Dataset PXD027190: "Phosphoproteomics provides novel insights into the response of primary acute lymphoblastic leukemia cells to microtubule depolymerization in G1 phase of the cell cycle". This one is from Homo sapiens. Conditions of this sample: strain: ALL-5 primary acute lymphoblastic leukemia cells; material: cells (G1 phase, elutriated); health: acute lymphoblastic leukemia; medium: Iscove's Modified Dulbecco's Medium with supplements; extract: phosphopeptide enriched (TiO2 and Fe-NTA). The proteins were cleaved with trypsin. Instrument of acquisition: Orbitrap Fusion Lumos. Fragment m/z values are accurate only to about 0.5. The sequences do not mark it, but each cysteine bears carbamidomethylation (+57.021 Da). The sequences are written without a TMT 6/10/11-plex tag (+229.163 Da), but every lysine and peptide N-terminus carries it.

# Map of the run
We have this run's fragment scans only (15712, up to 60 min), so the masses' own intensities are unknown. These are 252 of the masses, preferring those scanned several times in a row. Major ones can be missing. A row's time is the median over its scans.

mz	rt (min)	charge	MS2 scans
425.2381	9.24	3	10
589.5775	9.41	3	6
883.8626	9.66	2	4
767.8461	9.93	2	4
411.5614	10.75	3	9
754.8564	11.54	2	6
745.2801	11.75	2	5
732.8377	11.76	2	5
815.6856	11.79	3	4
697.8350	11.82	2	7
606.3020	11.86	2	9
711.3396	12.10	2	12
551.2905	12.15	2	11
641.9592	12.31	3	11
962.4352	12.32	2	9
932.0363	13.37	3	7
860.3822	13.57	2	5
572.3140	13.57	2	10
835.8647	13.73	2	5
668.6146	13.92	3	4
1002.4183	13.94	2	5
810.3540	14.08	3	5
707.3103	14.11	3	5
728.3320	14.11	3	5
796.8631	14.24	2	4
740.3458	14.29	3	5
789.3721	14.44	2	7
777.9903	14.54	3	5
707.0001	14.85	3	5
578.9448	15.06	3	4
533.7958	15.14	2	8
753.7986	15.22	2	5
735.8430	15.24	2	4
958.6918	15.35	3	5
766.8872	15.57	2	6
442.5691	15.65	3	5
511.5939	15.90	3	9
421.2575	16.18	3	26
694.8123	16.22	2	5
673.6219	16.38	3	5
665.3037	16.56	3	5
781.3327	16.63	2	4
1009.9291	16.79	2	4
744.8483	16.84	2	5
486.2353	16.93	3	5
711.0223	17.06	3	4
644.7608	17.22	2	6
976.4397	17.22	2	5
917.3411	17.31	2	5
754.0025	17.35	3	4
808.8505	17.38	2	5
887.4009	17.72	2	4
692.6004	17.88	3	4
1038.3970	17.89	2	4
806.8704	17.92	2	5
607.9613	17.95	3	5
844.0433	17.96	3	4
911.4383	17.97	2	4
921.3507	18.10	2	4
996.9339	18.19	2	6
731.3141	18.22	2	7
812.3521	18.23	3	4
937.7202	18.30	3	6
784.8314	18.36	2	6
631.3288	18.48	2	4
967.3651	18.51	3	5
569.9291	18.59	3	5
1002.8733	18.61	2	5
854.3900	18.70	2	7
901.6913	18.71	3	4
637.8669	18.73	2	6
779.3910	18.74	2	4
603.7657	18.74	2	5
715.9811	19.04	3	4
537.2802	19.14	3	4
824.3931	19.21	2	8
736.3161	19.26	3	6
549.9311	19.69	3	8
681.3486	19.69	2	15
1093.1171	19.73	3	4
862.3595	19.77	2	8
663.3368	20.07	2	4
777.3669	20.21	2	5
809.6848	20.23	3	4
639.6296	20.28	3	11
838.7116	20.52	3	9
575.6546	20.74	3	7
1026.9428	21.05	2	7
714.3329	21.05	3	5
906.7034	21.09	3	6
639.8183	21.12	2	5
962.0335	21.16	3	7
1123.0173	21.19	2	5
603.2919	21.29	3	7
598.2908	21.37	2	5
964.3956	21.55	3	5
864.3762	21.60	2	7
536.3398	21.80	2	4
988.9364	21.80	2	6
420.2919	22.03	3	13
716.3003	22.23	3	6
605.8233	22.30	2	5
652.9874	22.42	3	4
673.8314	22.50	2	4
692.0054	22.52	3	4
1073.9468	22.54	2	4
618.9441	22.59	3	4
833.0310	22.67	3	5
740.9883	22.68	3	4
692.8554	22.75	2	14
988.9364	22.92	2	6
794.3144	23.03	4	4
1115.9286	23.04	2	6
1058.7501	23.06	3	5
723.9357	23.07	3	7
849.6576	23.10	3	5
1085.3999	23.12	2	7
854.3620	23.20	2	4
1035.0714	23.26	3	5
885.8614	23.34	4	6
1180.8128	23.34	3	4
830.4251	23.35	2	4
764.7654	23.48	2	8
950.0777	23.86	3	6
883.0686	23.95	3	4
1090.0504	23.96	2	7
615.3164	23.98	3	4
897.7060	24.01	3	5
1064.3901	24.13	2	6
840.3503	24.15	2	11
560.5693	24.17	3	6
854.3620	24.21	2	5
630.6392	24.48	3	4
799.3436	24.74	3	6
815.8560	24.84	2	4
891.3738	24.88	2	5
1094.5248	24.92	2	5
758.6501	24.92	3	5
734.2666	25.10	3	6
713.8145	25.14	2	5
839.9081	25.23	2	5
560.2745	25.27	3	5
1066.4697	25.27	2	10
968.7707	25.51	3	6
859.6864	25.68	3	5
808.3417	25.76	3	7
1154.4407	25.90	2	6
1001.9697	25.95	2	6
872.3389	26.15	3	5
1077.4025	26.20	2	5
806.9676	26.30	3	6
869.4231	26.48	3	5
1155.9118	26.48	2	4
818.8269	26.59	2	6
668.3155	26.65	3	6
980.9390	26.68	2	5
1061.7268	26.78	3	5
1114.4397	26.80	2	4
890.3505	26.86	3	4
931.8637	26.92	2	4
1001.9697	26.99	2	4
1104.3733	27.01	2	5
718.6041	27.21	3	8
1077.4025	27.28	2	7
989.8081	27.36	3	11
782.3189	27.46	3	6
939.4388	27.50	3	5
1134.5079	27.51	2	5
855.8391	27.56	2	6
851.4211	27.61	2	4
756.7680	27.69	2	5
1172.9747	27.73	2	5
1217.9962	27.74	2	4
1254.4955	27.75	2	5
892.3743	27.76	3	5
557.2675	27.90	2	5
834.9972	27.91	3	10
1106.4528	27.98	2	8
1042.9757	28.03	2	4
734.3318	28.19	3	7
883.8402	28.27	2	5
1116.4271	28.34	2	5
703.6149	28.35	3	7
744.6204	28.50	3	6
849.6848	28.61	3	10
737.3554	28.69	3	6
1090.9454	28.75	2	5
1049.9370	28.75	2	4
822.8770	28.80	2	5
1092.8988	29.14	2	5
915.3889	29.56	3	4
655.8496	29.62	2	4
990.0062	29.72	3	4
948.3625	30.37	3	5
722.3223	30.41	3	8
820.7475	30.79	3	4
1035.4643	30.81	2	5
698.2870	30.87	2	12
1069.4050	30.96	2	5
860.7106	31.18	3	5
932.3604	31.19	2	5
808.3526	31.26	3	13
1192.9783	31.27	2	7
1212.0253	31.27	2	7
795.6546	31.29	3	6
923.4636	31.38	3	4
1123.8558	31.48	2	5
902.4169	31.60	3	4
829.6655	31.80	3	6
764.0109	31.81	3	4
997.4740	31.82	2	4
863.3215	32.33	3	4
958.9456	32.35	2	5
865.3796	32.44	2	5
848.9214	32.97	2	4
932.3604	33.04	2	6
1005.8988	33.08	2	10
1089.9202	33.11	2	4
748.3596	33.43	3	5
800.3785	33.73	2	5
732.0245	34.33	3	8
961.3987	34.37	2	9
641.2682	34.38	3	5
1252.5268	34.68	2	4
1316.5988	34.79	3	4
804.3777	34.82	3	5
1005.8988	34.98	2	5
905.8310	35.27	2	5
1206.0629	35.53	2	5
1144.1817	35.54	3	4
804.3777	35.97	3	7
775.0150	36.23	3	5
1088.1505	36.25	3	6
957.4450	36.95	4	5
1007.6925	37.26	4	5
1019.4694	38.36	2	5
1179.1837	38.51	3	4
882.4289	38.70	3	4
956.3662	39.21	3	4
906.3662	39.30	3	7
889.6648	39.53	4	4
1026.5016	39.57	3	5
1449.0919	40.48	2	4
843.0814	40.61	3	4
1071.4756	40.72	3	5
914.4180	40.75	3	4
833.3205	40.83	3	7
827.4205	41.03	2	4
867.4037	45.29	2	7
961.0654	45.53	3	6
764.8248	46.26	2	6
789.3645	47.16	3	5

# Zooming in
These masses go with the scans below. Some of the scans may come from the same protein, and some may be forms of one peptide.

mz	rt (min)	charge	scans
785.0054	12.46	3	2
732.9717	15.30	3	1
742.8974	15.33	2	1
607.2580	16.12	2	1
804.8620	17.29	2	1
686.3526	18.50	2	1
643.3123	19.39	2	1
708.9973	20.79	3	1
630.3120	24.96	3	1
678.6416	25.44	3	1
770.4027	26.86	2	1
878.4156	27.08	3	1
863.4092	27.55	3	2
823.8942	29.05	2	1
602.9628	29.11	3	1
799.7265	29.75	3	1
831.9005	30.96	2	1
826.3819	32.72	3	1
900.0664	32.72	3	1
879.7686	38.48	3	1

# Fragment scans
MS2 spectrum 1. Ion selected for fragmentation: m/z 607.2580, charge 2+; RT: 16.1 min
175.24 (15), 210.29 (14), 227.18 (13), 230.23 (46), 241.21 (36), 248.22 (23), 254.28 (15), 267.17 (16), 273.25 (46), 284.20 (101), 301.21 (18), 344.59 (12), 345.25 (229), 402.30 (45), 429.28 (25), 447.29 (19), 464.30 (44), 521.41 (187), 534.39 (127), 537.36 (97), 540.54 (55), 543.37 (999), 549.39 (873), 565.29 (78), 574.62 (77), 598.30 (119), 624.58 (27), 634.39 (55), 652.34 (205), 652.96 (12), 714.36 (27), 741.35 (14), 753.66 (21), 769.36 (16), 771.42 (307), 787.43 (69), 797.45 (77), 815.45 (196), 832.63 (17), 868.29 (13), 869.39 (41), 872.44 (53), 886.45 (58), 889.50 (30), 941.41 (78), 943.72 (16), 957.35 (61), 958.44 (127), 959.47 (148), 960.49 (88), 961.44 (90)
Proposed sequence: DGYSYGS[Phospho]R - high
Protein: Serine/arginine-rich splicing factor 6 (SRSF6, Q13247)
Fragment annotation: {"y_7-H3PO4": 771.42, "b_1": 345.25, "b_4": 652.34, "b_5": 815.45, "p-H2O^2": 598.30, "a_3": 537.36, "b_7-H3PO4": 941.41, "b_3": 565.29, "b_5-H2O": 797.45, "a_5": 787.43, "b_4-H2O": 634.39, "b_6": 872.44, "b_2": 402.30, "y_4-H3PO4": 464.30, "y_7": 869.39, "y_6-H3PO4": 714.36, "y_3-H3PO4": 301.21}

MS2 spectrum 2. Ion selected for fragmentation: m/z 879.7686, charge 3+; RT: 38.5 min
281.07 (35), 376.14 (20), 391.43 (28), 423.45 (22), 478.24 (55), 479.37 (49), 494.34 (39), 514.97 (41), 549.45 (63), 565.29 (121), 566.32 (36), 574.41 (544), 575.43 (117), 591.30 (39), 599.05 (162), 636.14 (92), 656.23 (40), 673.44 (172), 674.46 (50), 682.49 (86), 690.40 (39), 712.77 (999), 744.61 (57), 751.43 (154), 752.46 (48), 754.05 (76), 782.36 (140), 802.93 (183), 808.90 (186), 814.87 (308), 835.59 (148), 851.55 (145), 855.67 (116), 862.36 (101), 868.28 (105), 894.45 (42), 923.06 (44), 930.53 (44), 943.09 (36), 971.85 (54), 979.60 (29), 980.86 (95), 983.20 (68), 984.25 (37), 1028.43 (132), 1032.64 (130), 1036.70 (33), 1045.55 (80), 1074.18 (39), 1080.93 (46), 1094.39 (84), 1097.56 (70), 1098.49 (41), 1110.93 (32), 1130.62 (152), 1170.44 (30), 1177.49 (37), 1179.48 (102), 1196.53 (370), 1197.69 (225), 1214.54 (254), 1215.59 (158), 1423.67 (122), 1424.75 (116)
Proposed sequence: AQS[Phospho]FDVASVPPVAEWAVPQSSR - fairly high
Protein: Intersectin-1 (ITSN1, Q15811)
Fragment annotation: {"y_13^2": 712.77, "y_5": 574.41, "b_9-H2O": 1196.53, "b_9": 1214.54, "b_9-H2O iso1": 1197.69, "y_6": 673.44, "b_9 iso1": 1215.59, "y_10": 1130.62, "b_7": 1028.43, "b_17^2": 1032.64, "y_13": 1423.67, "y_5 iso1": 575.43, "y_13 iso1": 1424.75, "b_8-H2O": 1097.56, "b_16^2": 983.20, "y_7": 744.61, "y_6 iso1": 674.46}

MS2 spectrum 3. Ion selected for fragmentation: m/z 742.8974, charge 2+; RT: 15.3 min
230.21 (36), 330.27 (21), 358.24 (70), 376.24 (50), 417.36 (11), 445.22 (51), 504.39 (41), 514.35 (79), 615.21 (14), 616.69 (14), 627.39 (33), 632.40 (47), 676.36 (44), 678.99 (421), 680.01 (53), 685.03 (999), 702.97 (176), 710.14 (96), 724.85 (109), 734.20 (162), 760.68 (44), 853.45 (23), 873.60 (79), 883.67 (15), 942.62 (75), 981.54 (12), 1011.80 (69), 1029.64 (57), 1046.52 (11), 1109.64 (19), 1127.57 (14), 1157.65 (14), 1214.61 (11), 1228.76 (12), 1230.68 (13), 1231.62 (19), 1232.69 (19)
Proposed sequence: QSS[Phospho]LQQQK - fairly high
Protein: Nesprin-1 (SYNE1, Q8NF91)
Fragment annotation: {"p-H2O^2": 734.20, "y_5": 873.60, "b_3-H3PO4": 514.35, "y_6-H3PO4": 942.62, "b_1": 358.24, "y_7-H3PO4": 1029.64, "b_2": 445.22, "y_1": 376.24, "y_3": 632.40, "y_2": 504.39, "b_4-H3PO4": 627.39, "b_5": 853.45, "a_1": 330.27, "b_6": 981.54}

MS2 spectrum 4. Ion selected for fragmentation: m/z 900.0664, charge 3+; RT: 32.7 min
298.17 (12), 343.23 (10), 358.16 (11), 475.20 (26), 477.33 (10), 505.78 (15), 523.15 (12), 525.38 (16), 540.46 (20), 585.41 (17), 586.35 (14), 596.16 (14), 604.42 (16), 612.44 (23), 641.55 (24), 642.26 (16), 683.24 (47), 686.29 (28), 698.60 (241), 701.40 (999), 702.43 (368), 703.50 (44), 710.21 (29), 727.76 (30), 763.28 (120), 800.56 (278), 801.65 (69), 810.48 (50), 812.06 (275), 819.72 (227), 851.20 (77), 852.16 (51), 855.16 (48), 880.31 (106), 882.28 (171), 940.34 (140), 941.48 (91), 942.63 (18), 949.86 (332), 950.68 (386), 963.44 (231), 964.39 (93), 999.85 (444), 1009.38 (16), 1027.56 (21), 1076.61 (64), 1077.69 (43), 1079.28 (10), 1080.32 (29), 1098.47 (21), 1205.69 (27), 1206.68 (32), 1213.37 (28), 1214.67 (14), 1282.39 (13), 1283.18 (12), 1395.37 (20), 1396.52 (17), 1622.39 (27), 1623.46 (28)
Proposed sequence: QNS[Phospho]ATESADS[Phospho]IEIYVPEAQTR - low; or QNS[Phospho]ATES[Phospho]ADSIEIYVPEAQTR - low; or QNS[Phospho]AT[Phospho]ESADSIEIYVPEAQTR - very low
Protein: Disks large-associated protein 4 (DLGAP4, Q9Y2H0)
Fragment annotation (best match): {"y_6": 701.40, "b_15^2": 999.85, "y_6 iso1": 702.43, "b_14^2": 949.86, "y_7": 800.56, "b_12^2": 812.06, "b_11-H3PO4^2": 698.60, "y_8": 963.44, "b_13-H3PO4^2": 819.72, "b_6": 940.34, "b_12-H3PO4^2": 763.28, "y_15^2": 880.31, "y_8 iso1": 964.39, "b_6 iso1": 941.48, "y_7 iso1": 801.65, "y_9": 1076.61, "y_6-H2O": 683.24, "y_9 iso1": 1077.69, "b_4": 710.21, "y_10": 1205.69, "y_4": 475.20, "b_4-H3PO4": 612.44, "b_7": 1027.56, "b_8": 1098.47}

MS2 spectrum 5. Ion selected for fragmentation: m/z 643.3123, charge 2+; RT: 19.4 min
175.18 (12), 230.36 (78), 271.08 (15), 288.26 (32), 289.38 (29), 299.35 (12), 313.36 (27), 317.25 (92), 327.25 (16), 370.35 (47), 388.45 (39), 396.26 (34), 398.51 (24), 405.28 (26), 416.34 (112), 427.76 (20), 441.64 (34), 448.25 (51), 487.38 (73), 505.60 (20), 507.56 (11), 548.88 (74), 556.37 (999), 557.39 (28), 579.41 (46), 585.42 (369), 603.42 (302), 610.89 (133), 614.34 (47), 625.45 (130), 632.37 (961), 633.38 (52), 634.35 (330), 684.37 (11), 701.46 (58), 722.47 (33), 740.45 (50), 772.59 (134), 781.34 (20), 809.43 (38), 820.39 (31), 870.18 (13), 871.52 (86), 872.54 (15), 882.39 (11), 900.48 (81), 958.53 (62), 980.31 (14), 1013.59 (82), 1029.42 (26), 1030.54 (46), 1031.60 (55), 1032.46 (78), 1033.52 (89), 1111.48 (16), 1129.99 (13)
Proposed sequence: SVAS[Phospho]PSCLR - high
Protein: Transcription regulator protein BACH2 (BACH2, Q9BYV9)
Fragment annotation: {"b_4-H3PO4": 556.37, "y_5": 632.37, "p-H2O^2": 634.35, "y_7-H3PO4": 772.59, "b_2": 416.34, "b_1": 317.25, "y_8-H3PO4": 871.52, "b_8-H3PO4": 1013.59, "b_7-H3PO4": 900.48, "b_3": 487.38, "y_6-H3PO4": 701.46, "y_5 iso1": 633.38, "y_3": 448.25, "b_6-H3PO4": 740.45, "y_5-H2O": 614.34, "a_2": 388.45, "y_2": 288.26, "b_6-H2O": 820.39, "b_4-H3PO4 iso1": 557.39, "y_6-H2O": 781.34, "b_8": 1111.48, "y_8-H3PO4 iso1": 872.54, "y_1": 175.18}

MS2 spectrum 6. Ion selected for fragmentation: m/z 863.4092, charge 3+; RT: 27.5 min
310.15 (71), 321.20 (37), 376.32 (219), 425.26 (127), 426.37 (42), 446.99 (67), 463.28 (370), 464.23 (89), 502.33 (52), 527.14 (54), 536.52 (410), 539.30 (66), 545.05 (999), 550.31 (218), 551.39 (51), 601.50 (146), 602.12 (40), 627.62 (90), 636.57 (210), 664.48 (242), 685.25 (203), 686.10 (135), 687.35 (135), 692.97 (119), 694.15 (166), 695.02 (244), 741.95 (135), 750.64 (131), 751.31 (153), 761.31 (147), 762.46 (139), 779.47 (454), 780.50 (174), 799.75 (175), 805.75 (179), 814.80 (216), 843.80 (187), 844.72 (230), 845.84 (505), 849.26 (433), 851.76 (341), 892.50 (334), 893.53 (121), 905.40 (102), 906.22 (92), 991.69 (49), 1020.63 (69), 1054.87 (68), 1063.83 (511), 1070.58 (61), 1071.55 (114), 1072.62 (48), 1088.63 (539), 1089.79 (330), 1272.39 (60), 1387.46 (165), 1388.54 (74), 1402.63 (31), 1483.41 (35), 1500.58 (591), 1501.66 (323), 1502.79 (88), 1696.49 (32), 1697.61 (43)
Proposed sequence: NGTGQSS[Phospho]DSEDLPVLDNSSK - very low; or NGTGQS[Phospho]SDSEDLPVLDNSSK - very low; or NGTGQSSDS[Phospho]EDLPVLDNSSK - very low
Protein: AT-rich interactive domain-containing protein 4A (ARID4A, P29374)
Fragment annotation (best match): {"y_8^2": 545.05, "b_12": 1500.58, "y_8": 1088.63, "b_18^2": 1063.83, "y_5": 779.47, "b_14^2": 849.26, "y_2": 463.28, "y_6": 892.50, "y_8 iso1": 1089.79, "b_12 iso1": 1501.66, "y_4": 664.48, "y_1": 376.32, "y_3": 550.31, "b_10^2": 636.57, "b_11-H2O^2": 685.25, "b_13^2 or b_14-H3PO4^2": 799.75, "y_5 iso1": 780.50, "b_11^2": 694.15, "b_11": 1387.46, "y_5-H2O": 761.31, "y_9^2": 601.50, "b_5": 687.35, "b_12-H2O^2": 741.95, "b_13-H3PO4^2 or b_12^2": 750.64, "y_6 iso1": 893.53, "y_8-NH3": 1071.55, "b_15^2": 905.40, "y_2 iso1": 464.23, "b_11 iso1": 1388.54, "y_6^2": 446.99, "y_8-H2O": 1070.58, "b_10": 1272.39, "b_3": 502.33, "y_3 iso1": 551.39, "y_7": 991.69, "y_8-NH3 iso1": 1072.62, "b_12-H3PO4": 1402.63}

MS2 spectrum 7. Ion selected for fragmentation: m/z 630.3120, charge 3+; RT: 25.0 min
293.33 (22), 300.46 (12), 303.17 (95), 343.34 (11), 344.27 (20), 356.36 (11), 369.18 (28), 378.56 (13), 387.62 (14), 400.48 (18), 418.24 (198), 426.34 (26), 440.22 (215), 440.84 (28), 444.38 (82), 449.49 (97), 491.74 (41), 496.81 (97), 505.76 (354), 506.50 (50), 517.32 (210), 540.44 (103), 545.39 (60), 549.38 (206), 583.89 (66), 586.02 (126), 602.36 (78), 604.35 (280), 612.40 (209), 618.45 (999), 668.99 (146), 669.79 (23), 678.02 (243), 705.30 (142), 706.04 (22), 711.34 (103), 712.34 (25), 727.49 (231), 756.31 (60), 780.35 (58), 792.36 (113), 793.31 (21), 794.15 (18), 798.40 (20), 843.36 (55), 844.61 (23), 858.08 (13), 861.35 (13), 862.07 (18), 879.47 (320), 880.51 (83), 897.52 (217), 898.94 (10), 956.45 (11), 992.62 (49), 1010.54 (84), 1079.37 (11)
Proposed sequence: SGS[Phospho]GISVISSTSVDQR - low; or S[Phospho]GSGISVISSTSVDQR - low
Protein: Intersectin-1 (ITSN1, Q15811)
Fragment annotation (best match): {"b_8^2": 505.76, "y_8": 879.47, "y_5": 604.35, "b_12-H2O^2": 678.02, "b_13-H2O^2": 727.49, "b_7": 897.52, "y_8^2": 440.22, "y_4": 517.32, "b_9^2": 549.38, "y_3": 418.24, "y_6": 705.30, "y_7": 792.36, "b_9-H2O^2": 540.44, "b_5": 711.34, "b_7^2": 449.49, "y_9^2 or b_8-H2O^2": 496.81, "y_2": 303.17, "b_8": 1010.54, "y_8 iso1": 880.51, "b_10-H2O^2": 583.89, "b_6-H2O": 780.35, "b_5 iso1": 712.34, "y_7 iso1": 793.31, "b_6": 798.40}

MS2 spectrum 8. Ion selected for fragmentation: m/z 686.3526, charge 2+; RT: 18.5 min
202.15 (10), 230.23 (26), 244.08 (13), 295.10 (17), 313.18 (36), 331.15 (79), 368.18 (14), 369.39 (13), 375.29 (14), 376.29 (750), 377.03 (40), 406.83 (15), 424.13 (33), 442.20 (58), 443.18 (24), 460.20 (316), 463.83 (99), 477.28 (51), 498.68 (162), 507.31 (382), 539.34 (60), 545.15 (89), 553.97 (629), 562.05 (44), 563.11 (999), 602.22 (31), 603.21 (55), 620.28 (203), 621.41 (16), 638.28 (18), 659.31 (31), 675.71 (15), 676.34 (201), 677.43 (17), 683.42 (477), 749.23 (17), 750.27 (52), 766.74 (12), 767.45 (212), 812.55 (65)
Proposed sequence: no peptide assigned

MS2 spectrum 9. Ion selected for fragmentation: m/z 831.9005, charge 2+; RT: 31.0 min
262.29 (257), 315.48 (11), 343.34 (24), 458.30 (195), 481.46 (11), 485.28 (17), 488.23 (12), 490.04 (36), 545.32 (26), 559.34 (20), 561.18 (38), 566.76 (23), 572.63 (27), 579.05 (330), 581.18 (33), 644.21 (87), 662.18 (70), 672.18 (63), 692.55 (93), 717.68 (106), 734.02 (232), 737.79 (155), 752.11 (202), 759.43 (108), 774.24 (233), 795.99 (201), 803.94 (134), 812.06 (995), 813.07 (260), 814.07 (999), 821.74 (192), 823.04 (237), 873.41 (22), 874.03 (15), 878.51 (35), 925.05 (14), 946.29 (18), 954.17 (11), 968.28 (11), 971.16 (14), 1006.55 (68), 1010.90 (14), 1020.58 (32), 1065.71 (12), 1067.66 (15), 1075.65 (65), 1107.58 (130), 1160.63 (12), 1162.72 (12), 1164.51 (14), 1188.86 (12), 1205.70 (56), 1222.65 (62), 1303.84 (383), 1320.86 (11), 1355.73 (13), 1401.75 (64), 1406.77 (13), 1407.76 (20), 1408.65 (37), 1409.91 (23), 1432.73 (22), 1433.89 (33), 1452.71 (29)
Proposed sequence: IDSFSVQS[Phospho]LDSR - high
Protein: TATA element modulatory factor (TMF1, P82094)
Fragment annotation: {"b_10-H3PO4": 1303.84, "y_2": 262.29, "p-H2O^2": 823.04, "b_2": 458.30, "y_10-H3PO4": 1107.58, "b_4": 692.55, "b_7": 1006.55, "b_8-H3PO4": 1075.65, "b_10": 1401.75, "y_11-H3PO4": 1222.65, "y_10": 1205.70, "b_6": 878.51, "y_9-H3PO4": 1020.58, "b_3": 545.32, "b_1": 343.34, "y_8-H3PO4": 873.41, "y_5-H3PO4": 559.34, "b_9-H3PO4": 1188.86}

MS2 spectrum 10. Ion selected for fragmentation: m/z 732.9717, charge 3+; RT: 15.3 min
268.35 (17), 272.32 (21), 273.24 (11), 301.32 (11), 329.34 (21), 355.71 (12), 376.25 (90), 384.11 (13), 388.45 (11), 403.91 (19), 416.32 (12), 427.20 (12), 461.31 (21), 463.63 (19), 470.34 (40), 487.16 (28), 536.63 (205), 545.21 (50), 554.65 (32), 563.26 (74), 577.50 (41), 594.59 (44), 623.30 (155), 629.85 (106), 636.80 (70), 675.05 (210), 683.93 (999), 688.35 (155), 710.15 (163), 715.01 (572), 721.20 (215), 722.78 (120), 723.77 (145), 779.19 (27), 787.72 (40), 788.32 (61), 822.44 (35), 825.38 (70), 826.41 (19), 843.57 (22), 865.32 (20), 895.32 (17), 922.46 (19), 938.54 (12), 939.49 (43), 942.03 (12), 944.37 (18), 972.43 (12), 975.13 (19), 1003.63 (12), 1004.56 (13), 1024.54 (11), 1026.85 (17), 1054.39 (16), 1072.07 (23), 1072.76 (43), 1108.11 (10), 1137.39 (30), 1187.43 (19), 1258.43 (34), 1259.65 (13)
Proposed sequence: DTDS[Phospho]DTQDANDSSCK - medium; or DT[Phospho]DSDTQDANDSSCK - very low
Protein: Disks large-associated protein 4 (DLGAP4, Q9Y2H0)
Fragment annotation (best match): {"b_7^2": 536.63, "b_4-H2O": 710.15, "y_3": 623.30, "b_9^2": 629.85, "y_1": 376.25, "y_8^2": 563.26, "y_5": 825.38, "b_8-H3PO4^2": 545.21, "y_6": 939.49, "y_6^2": 470.34, "b_12^2": 787.72, "b_13-H2O^2": 822.44, "b_9": 1258.43, "b_8": 1187.43, "y_5 iso1": 826.41}

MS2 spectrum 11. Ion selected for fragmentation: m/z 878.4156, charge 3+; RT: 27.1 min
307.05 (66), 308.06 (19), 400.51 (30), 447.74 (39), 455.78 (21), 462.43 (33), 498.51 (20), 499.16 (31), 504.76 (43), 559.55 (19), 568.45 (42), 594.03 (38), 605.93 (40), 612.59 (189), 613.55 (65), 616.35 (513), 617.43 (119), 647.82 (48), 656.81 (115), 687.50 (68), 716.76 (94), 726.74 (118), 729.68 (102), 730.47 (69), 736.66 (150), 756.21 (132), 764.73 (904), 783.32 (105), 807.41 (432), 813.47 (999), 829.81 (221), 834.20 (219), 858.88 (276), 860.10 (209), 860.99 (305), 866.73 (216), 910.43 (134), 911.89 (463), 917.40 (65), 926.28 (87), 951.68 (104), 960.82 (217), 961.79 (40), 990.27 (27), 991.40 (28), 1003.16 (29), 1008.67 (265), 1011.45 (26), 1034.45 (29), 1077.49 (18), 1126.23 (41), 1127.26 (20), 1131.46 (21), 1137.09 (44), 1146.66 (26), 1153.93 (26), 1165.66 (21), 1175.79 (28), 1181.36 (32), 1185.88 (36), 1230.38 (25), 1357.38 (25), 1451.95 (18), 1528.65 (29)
Proposed sequence: RLIPNATGTGTFS[Phospho]PGAS[Phospho]PGSEAR - fairly high
Protein: Serine/threonine-protein kinase N1 (PKN1, Q16512)
Fragment annotation: {"b_13^2 or y_9-H3PO4": 813.47, "b_13-H3PO4^2": 764.73, "y_6": 616.35, "y_10": 1008.67, "b_17-H3PO4^2": 960.82, "a_6": 866.73, "b_3": 612.59, "y_10-H3PO4": 910.43, "y_6 iso1": 617.43, "b_11^2": 656.81, "y_7": 783.32, "b_16^2": 926.28, "b_3^2": 307.05, "b_3 iso1": 613.55, "y_10^2": 504.76, "b_10^2": 605.93, "y_4": 462.43, "b_22-H3PO4^2": 1181.36, "y_10-NH3": 991.40, "y_20^2": 1011.45, "b_9": 1153.93, "b_22^2": 1230.38, "y_10-H3PO4^2": 455.78, "y_11-H3PO4": 1077.49}

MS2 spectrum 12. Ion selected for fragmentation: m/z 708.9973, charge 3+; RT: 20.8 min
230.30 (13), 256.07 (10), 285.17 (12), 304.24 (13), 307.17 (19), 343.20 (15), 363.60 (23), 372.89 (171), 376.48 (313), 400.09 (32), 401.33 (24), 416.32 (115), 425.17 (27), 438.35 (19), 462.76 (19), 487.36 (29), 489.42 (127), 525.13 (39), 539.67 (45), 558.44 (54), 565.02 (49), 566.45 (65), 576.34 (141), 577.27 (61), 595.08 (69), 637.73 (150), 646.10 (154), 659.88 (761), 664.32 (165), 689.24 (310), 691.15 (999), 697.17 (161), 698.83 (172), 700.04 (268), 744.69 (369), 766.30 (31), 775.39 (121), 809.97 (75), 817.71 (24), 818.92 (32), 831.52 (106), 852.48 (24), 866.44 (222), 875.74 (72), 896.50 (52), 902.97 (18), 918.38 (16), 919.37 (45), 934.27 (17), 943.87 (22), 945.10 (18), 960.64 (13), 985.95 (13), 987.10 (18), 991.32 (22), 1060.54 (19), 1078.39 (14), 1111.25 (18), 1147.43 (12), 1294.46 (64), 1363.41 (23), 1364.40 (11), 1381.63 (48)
Proposed sequence: STS[Phospho]M[Oxidation]DSGSSESPASLK - very low; or S[Phospho]TSM[Oxidation]DSGSSESPASLK - very low; or STSM[Oxidation]DS[Phospho]GSSESPASLK - very low; or ST[Phospho]SM[Oxidation]DSGSSESPASLK - very low
Protein: Intersectin-1 (ITSN1, Q15811)
Fragment annotation (best match): {"b_11^2 or b_12-H3PO4^2": 691.15, "y_5": 744.69, "y_1": 376.48, "b_15-H2O^2": 866.44, "y_5^2": 372.89, "y_12^2": 697.17, "y_3": 576.34, "y_2": 489.42, "b_13^2": 775.39, "y_6^2": 416.32, "y_6": 831.52, "b_14-H2O^2": 809.97, "b_10": 1294.46, "y_3 iso1": 577.27, "y_3-H2O": 558.44, "b_11": 1381.63, "b_8^2": 539.67, "b_14^2": 818.92, "b_13-H2O^2": 766.30, "b_3-H3PO4": 487.36, "b_7": 991.32, "b_8": 1078.39}

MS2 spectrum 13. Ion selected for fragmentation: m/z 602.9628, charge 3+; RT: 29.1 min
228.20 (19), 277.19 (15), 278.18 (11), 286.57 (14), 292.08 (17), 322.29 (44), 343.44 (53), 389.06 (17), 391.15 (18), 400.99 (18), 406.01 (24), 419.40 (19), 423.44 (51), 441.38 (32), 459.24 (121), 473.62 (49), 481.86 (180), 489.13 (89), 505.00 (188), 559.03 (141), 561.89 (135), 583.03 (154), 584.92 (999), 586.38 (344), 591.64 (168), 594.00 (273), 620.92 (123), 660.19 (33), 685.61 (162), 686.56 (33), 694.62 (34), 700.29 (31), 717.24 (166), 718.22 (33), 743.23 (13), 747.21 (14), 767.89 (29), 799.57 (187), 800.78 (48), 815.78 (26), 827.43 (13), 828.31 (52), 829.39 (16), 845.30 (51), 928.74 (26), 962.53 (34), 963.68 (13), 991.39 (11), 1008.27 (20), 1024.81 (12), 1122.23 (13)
Proposed sequence: AASILNYQNNS[Phospho]FR - high
Protein: Krueppel-like factor 10 (KLF10, Q13118)
Fragment annotation: {"b_9-H2O^2": 594.00, "y_7^2": 505.00, "b_6": 799.57, "b_7^2": 481.86, "y_5": 717.24, "b_5": 685.61, "y_8^2": 561.89, "b_3": 459.24, "y_3": 489.13, "y_6-NH3": 828.31, "y_6^2": 423.44, "y_6": 845.30, "y_2": 322.29, "b_11-H3PO4^2": 694.62, "b_7": 962.53, "b_5 iso1": 686.56, "b_3-H2O": 441.38, "y_5-NH3": 700.29, "b_12-H3PO4^2": 767.89, "y_3-H3PO4": 391.15, "y_6-NH3 iso1": 829.39, "b_7 iso1": 963.68}

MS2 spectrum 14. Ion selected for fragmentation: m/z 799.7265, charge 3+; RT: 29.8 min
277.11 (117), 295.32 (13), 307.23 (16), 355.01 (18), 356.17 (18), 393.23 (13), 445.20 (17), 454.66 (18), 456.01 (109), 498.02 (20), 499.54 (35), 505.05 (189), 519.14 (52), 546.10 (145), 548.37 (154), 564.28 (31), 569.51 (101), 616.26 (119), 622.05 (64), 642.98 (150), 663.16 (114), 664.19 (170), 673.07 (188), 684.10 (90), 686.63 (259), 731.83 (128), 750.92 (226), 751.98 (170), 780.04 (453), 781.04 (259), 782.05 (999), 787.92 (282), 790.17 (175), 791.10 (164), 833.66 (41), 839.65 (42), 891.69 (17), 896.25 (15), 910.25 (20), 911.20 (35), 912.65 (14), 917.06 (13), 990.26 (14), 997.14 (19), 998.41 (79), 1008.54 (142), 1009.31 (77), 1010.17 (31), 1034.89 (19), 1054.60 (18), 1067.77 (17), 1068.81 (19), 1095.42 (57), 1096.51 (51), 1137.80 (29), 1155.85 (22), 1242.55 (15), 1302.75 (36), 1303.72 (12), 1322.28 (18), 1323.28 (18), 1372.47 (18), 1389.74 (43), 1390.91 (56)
Relative to scan 11, this peptide measures about 236.07 Da lighter. Shared peaks include that scan's y_6, y_10 and y_10^2.
Proposed sequence: LIPNATGTGTFSPGAS[Phospho]PGSEAR - high
Protein: Serine/threonine-protein kinase N1 (PKN1, Q16512)
Fragment annotation: {"y_16^2": 780.04, "b_12-H2O^2": 686.63, "y_10^2": 505.05, "y_11^2": 548.37, "b_11-H2O^2": 642.98, "y_10": 1008.54, "y_6": 616.26, "b_3^2": 277.11, "y_13-H2O^2": 663.16, "y_12^2": 622.05, "y_11": 1095.42, "y_5": 519.14, "b_12": 1389.74, "b_6": 839.65, "b_11": 1302.75, "y_9": 911.20, "b_10-H2O": 1137.80, "b_10": 1155.85, "y_10-H3PO4": 910.25, "b_11 iso1": 1303.72}

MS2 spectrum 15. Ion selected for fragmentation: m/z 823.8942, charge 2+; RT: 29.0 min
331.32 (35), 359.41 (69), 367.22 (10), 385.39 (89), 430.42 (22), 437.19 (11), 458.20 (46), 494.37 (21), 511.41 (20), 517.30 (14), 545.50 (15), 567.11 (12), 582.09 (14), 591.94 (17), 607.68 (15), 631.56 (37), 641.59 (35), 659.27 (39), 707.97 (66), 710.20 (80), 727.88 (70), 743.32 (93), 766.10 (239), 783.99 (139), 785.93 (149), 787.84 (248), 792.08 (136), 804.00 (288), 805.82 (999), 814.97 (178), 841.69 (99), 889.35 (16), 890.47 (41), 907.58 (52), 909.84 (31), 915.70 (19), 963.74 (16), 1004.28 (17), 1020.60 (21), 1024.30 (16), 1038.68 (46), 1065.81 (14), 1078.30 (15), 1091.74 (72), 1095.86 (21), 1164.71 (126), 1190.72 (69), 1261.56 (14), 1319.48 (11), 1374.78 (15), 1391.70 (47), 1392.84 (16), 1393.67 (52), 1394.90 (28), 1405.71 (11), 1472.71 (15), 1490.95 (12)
Proposed sequence: EVSNFTMGS[Phospho]PLR - high
Protein: Transcription regulator protein BACH2 (BACH2, Q9BYV9)
Fragment annotation: {"p-H2O^2": 814.97, "b_9-H3PO4": 1164.71, "y_7": 841.69, "y_7-H3PO4": 743.32, "y_3": 385.39, "y_10-H3PO4": 1091.74, "y_11-H3PO4": 1190.72, "b_1": 359.41, "b_6": 907.58, "b_2": 458.20, "b_7": 1038.68, "b_4": 659.27, "a_4": 631.56, "a_1": 331.32, "b_4-H2O": 641.59, "a_2": 430.42, "b_8": 1095.86, "b_7-H2O": 1020.60, "y_5-H3PO4": 511.41, "b_11-H3PO4": 1374.78}

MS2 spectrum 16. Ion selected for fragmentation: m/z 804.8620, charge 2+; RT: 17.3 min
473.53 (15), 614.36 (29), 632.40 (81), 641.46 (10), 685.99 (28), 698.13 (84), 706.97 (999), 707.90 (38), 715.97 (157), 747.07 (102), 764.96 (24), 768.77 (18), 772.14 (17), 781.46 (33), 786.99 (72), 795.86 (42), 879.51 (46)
Proposed sequence: SRS[Phospho]VAS[Phospho]PSCLR - low; or S[Phospho]RSVAS[Phospho]PSCLR - very low
Protein: Transcription regulator protein BACH2 (BACH2, Q9BYV9)
Fragment annotation (best match): {"y_5": 632.40, "b_6-H3PO4": 879.51, "p-H2O^2": 795.86, "y_6-H2O": 781.46, "y_5-H2O": 614.36, "b_4-H3PO4": 641.46}

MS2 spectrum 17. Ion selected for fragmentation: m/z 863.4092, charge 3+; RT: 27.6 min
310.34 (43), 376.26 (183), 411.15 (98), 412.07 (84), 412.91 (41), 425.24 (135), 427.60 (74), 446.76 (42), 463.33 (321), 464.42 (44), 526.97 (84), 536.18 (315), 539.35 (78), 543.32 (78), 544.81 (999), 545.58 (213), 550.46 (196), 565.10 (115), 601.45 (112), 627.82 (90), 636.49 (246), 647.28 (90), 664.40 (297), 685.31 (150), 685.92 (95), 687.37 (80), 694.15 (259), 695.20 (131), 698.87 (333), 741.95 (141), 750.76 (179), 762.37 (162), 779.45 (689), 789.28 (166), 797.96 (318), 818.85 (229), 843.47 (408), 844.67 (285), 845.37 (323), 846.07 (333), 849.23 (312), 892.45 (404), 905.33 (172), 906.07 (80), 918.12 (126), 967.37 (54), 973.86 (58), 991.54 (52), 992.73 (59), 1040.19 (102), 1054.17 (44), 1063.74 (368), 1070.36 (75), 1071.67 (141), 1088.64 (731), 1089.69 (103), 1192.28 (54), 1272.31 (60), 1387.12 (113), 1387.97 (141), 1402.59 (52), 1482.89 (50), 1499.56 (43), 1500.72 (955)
Proposed sequence: NGTGQS[Phospho]SDSEDLPVLDNSSK - low; or NGTGQSSDS[Phospho]EDLPVLDNSSK - very low; or NGTGQSS[Phospho]DSEDLPVLDNSSK - very low
Protein: AT-rich interactive domain-containing protein 4A (ARID4A, P29374)
Fragment annotation (best match): {"y_8^2": 544.81, "b_12": 1500.72, "y_8": 1088.64, "y_5": 779.45, "b_7-H3PO4": 843.47, "y_6": 892.45, "b_18^2": 1063.74, "y_2": 463.33, "b_14^2": 849.23, "y_4": 664.40, "b_7-H3PO4 iso1": 844.67, "b_11^2": 694.15, "y_3": 550.46, "y_1": 376.26, "b_12^2 or b_13-H3PO4^2": 750.76, "b_15^2": 905.33, "y_5-NH3": 762.37, "b_11-H2O^2": 685.31, "b_12-H2O^2": 741.95, "y_8-NH3": 1071.67, "y_9^2": 601.45, "y_8 iso1": 1089.69, "y_4-NH3": 647.28, "b_10-H2O^2": 627.82, "b_5": 687.37, "y_7": 991.54, "b_12-H3PO4": 1402.59, "y_2 iso1": 464.42, "b_13-H3PO4": 1499.56, "y_6^2": 446.76}

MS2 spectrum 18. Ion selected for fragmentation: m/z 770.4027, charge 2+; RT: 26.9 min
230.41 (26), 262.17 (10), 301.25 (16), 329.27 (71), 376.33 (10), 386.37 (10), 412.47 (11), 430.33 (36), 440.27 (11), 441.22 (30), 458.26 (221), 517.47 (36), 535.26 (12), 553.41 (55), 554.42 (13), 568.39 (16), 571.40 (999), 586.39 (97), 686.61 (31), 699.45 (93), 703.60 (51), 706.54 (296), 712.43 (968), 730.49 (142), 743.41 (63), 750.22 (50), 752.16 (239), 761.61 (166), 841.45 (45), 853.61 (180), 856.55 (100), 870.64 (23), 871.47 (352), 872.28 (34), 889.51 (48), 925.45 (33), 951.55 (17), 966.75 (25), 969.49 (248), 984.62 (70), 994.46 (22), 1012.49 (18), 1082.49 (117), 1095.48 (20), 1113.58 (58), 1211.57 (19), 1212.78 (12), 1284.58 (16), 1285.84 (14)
Proposed sequence: VTSS[Phospho]LGDIPVSR - fairly high
Protein: ADP-ribosylation factor-binding protein GGA2 (GGA2, Q9UJY4)
Fragment annotation: {"y_5": 571.40, "b_7-H3PO4": 871.47, "b_7": 969.49, "y_4": 458.26, "p-H2O^2": 761.61, "b_8": 1082.49, "y_8": 856.55, "b_4-H3PO4": 586.39, "b_5-H3PO4": 699.45, "b_1": 329.27, "b_8-H3PO4": 984.62, "y_7": 743.41, "y_11-H3PO4": 1113.58, "y_5-H2O": 553.41, "b_2": 430.33, "b_3": 517.47, "b_7-H3PO4 iso1": 872.28, "y_9-H3PO4": 925.45, "y_6": 686.61, "y_4-NH3": 441.22, "y_10-H3PO4": 1012.49, "a_1": 301.25, "y_2": 262.17}

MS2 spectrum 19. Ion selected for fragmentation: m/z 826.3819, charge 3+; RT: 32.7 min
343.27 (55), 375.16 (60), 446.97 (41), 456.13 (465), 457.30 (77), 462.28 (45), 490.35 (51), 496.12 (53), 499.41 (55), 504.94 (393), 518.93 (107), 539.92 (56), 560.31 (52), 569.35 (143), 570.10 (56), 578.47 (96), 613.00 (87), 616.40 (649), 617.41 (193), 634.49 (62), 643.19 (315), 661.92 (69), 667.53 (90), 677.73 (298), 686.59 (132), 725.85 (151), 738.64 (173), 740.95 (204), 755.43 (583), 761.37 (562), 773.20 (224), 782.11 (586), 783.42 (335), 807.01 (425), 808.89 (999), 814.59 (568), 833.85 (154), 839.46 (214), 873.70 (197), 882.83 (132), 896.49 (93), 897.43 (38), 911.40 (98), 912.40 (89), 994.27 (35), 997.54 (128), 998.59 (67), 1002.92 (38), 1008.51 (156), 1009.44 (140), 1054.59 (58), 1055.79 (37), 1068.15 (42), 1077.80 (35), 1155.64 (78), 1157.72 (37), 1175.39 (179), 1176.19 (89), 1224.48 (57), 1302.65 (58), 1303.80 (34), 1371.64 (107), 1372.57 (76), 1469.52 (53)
Against scan 14, this peptide measures about 79.97 Da heavier. Shared peaks include that scan's b_10, b_11, y_6, y_9, y_10 and y_10^2. Shifted by that mass, divided by the ion's charge: scan 14's y_11 to 1175.39, y_12^2 to 661.92.
Proposed sequence: LIPNATGTGTFS[Phospho]PGAS[Phospho]PGSEAR - high
Protein: Serine/threonine-protein kinase N1 (PKN1, Q16512)
Fragment annotation: {"y_6": 616.40, "y_10^2": 504.94, "y_7": 783.42, "b_11-H2O^2": 643.19, "y_14^2": 740.95, "y_6 iso1": 617.41, "y_11": 1175.39, "b_5": 738.64, "y_10": 1008.51, "b_16-H3PO4^2": 882.83, "b_12-H3PO4^2": 686.59, "b_8": 997.54, "y_9": 911.40, "b_10^2": 578.47, "b_7": 896.49, "b_4": 667.53, "y_11 iso1": 1176.19, "y_12-H3PO4^2": 613.00, "b_10": 1155.64, "y_12^2": 661.92, "b_8 iso1": 998.59, "y_3": 375.16, "b_9": 1054.59, "b_11": 1302.65, "y_12-H3PO4": 1224.48, "y_4": 462.28, "b_7 iso1": 897.43, "b_11 iso1": 1303.80}

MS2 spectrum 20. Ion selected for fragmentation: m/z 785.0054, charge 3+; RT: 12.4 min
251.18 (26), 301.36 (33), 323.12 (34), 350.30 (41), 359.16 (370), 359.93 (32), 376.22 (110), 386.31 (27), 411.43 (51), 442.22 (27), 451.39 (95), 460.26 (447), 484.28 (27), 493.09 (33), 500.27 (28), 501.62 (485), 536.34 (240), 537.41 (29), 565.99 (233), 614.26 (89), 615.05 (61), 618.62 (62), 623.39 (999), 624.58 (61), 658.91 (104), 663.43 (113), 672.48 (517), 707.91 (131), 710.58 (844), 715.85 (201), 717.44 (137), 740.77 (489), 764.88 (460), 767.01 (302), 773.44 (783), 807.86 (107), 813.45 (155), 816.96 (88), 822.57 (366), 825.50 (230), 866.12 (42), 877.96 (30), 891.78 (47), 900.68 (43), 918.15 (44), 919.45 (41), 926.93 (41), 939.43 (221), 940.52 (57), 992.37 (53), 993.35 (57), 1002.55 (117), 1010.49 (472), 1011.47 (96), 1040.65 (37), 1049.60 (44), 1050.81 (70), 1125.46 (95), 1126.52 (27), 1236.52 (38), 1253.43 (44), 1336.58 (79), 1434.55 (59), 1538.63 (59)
Proposed sequence: RDTDSDT[Phospho]QDANDSSCK - medium; or RDTDS[Phospho]DTQDANDSSCK - very low
Protein: Disks large-associated protein 4 (DLGAP4, Q9Y2H0)
Fragment annotation (best match): {"y_3": 623.39, "y_4": 710.58, "b_12-H3PO4^2": 773.44, "b_9^2": 672.48, "b_7-H3PO4^2": 501.62, "y_7": 1010.49, "b_11^2": 764.88, "b_6^2": 460.26, "b_4^2": 359.16, "b_12^2": 822.57, "y_2": 536.34, "b_8-H3PO4^2": 565.99, "y_5": 825.50, "y_6": 939.43, "b_11-H3PO4^2": 715.85, "b_12-H2O^2": 813.45, "b_4": 717.44, "b_10^2": 707.91, "b_7-H3PO4": 1002.55, "b_9-H2O^2": 663.43, "y_1": 376.22, "b_10-H3PO4^2": 658.91, "y_7 iso1": 1011.47, "y_8": 1125.46, "b_6-H2O^2": 451.39, "b_13-H3PO4^2": 816.96, "y_10-H3PO4": 1336.58, "y_3 iso1": 624.58, "y_10": 1434.55, "y_12-H3PO4": 1538.63, "b_13^2": 866.12, "b_6": 919.45, "y_14^2": 926.93, "y_14-H3PO4^2": 877.96, "y_2 iso1": 537.41, "b_2-NH3": 484.28, "b_1": 386.31, "y_8 iso1": 1126.52, "b_2^2": 251.18}

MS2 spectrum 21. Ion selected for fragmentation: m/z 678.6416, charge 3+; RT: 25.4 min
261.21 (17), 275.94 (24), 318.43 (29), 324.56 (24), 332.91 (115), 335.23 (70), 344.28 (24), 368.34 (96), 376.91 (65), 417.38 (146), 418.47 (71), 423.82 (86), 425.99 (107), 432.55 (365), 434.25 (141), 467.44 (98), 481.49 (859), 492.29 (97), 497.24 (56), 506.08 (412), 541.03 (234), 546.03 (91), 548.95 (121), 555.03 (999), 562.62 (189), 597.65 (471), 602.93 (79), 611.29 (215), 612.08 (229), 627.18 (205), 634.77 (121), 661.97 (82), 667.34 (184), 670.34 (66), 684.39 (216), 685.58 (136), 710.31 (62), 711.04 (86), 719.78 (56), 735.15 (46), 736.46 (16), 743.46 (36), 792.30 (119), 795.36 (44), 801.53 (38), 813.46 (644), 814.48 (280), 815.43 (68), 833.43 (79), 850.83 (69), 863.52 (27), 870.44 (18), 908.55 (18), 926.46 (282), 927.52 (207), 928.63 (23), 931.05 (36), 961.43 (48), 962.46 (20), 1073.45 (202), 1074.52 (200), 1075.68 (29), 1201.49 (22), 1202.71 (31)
Proposed sequence: NHS[Phospho]NAQFIESYVCR - high
Protein: Lysine-specific demethylase 5C (KDM5C, P41229)
Fragment annotation: {"b_7^2": 555.03, "b_6^2 or b_2": 481.49, "y_6": 813.46, "y_4": 597.65, "b_7-H3PO4^2": 506.08, "b_6-H3PO4^2": 432.55, "y_7": 926.46, "y_6 iso1": 814.48, "y_5": 684.39, "b_8^2": 611.29, "y_7 iso1": 927.52, "b_9-H3PO4^2": 627.18, "y_8": 1073.45, "b_8-H3PO4^2": 562.62, "b_5^2 or y_3-NH3": 417.38, "y_3": 434.25, "b_4-H3PO4^2": 332.91, "b_5-H3PO4^2": 368.34, "b_7-H2O^2": 546.03, "b_5": 833.43, "y_2": 335.23, "b_10-H3PO4^2": 670.34, "b_6": 961.43, "y_6-H2O": 795.36, "b_12-H3PO4^2": 801.53, "b_6-H3PO4": 863.52, "b_3-H3PO4^2": 275.94, "b_1": 344.28, "y_9": 1201.49, "b_6 iso1": 962.46}

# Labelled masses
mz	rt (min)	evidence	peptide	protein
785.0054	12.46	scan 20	RDTDSDT[Phospho]QDANDSSCK (site uncertain)	DLGAP4
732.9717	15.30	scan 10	DTDS[Phospho]DTQDANDSSCK (site uncertain)	DLGAP4
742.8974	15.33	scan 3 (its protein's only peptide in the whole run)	QSS[Phospho]LQQQK	SYNE1 (rests on one peptide)
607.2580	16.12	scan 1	DGYSYGS[Phospho]R	SRSF6
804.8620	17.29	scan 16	SRS[Phospho]VAS[Phospho]PSCLR (site uncertain)	BACH2
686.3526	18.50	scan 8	unknown	-
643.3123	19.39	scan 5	SVAS[Phospho]PSCLR	BACH2
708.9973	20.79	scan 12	STS[Phospho]M[Oxidation]DSGSSESPASLK (site uncertain)	ITSN1
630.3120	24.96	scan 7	SGS[Phospho]GISVISSTSVDQR (site uncertain)	ITSN1
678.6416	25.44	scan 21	NHS[Phospho]NAQFIESYVCR	KDM5C
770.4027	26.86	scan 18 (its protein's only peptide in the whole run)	VTSS[Phospho]LGDIPVSR	GGA2 (rests on one peptide)
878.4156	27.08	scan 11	RLIPNATGTGTFS[Phospho]PGAS[Phospho]PGSEAR	PKN1
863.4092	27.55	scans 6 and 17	NGTGQS[Phospho]SDSEDLPVLDNSSK (site uncertain)	ARID4A
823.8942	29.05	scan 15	EVSNFTMGS[Phospho]PLR	BACH2
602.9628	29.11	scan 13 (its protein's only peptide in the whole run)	AASILNYQNNS[Phospho]FR	KLF10 (rests on one peptide)
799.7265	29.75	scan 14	LIPNATGTGTFSPGAS[Phospho]PGSEAR	PKN1
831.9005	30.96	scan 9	IDSFSVQS[Phospho]LDSR	TMF1
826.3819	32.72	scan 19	LIPNATGTGTFS[Phospho]PGAS[Phospho]PGSEAR	PKN1
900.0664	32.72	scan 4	QNS[Phospho]ATESADS[Phospho]IEIYVPEAQTR (site uncertain)	DLGAP4
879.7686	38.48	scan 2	AQS[Phospho]FDVASVPPVAEWAVPQSSR	ITSN1

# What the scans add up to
- Scans 2, 7 and 12: 3 peptides of Intersectin-1 (ITSN1, Q15811). These scans cover residues 201-222, 313-328 and 976-991 of its 1721 residues.
- Scans 4, 10 and 20: 3 peptides of Disks large-associated protein 4 (DLGAP4, Q9Y2H0). These scans cover residues 712-727 and 971-991 of its 992 residues.
- Scans 5, 15 and 16: 3 peptides of Transcription regulator protein BACH2 (BACH2, Q9BYV9). These scans cover residues 332-342 and 401-412 of its 841 residues.
- Scans 11, 14 and 19: 2 peptides of Serine/threonine-protein kinase N1 (PKN1, Q16512). These scans cover residues 521-543 of its 942 residues.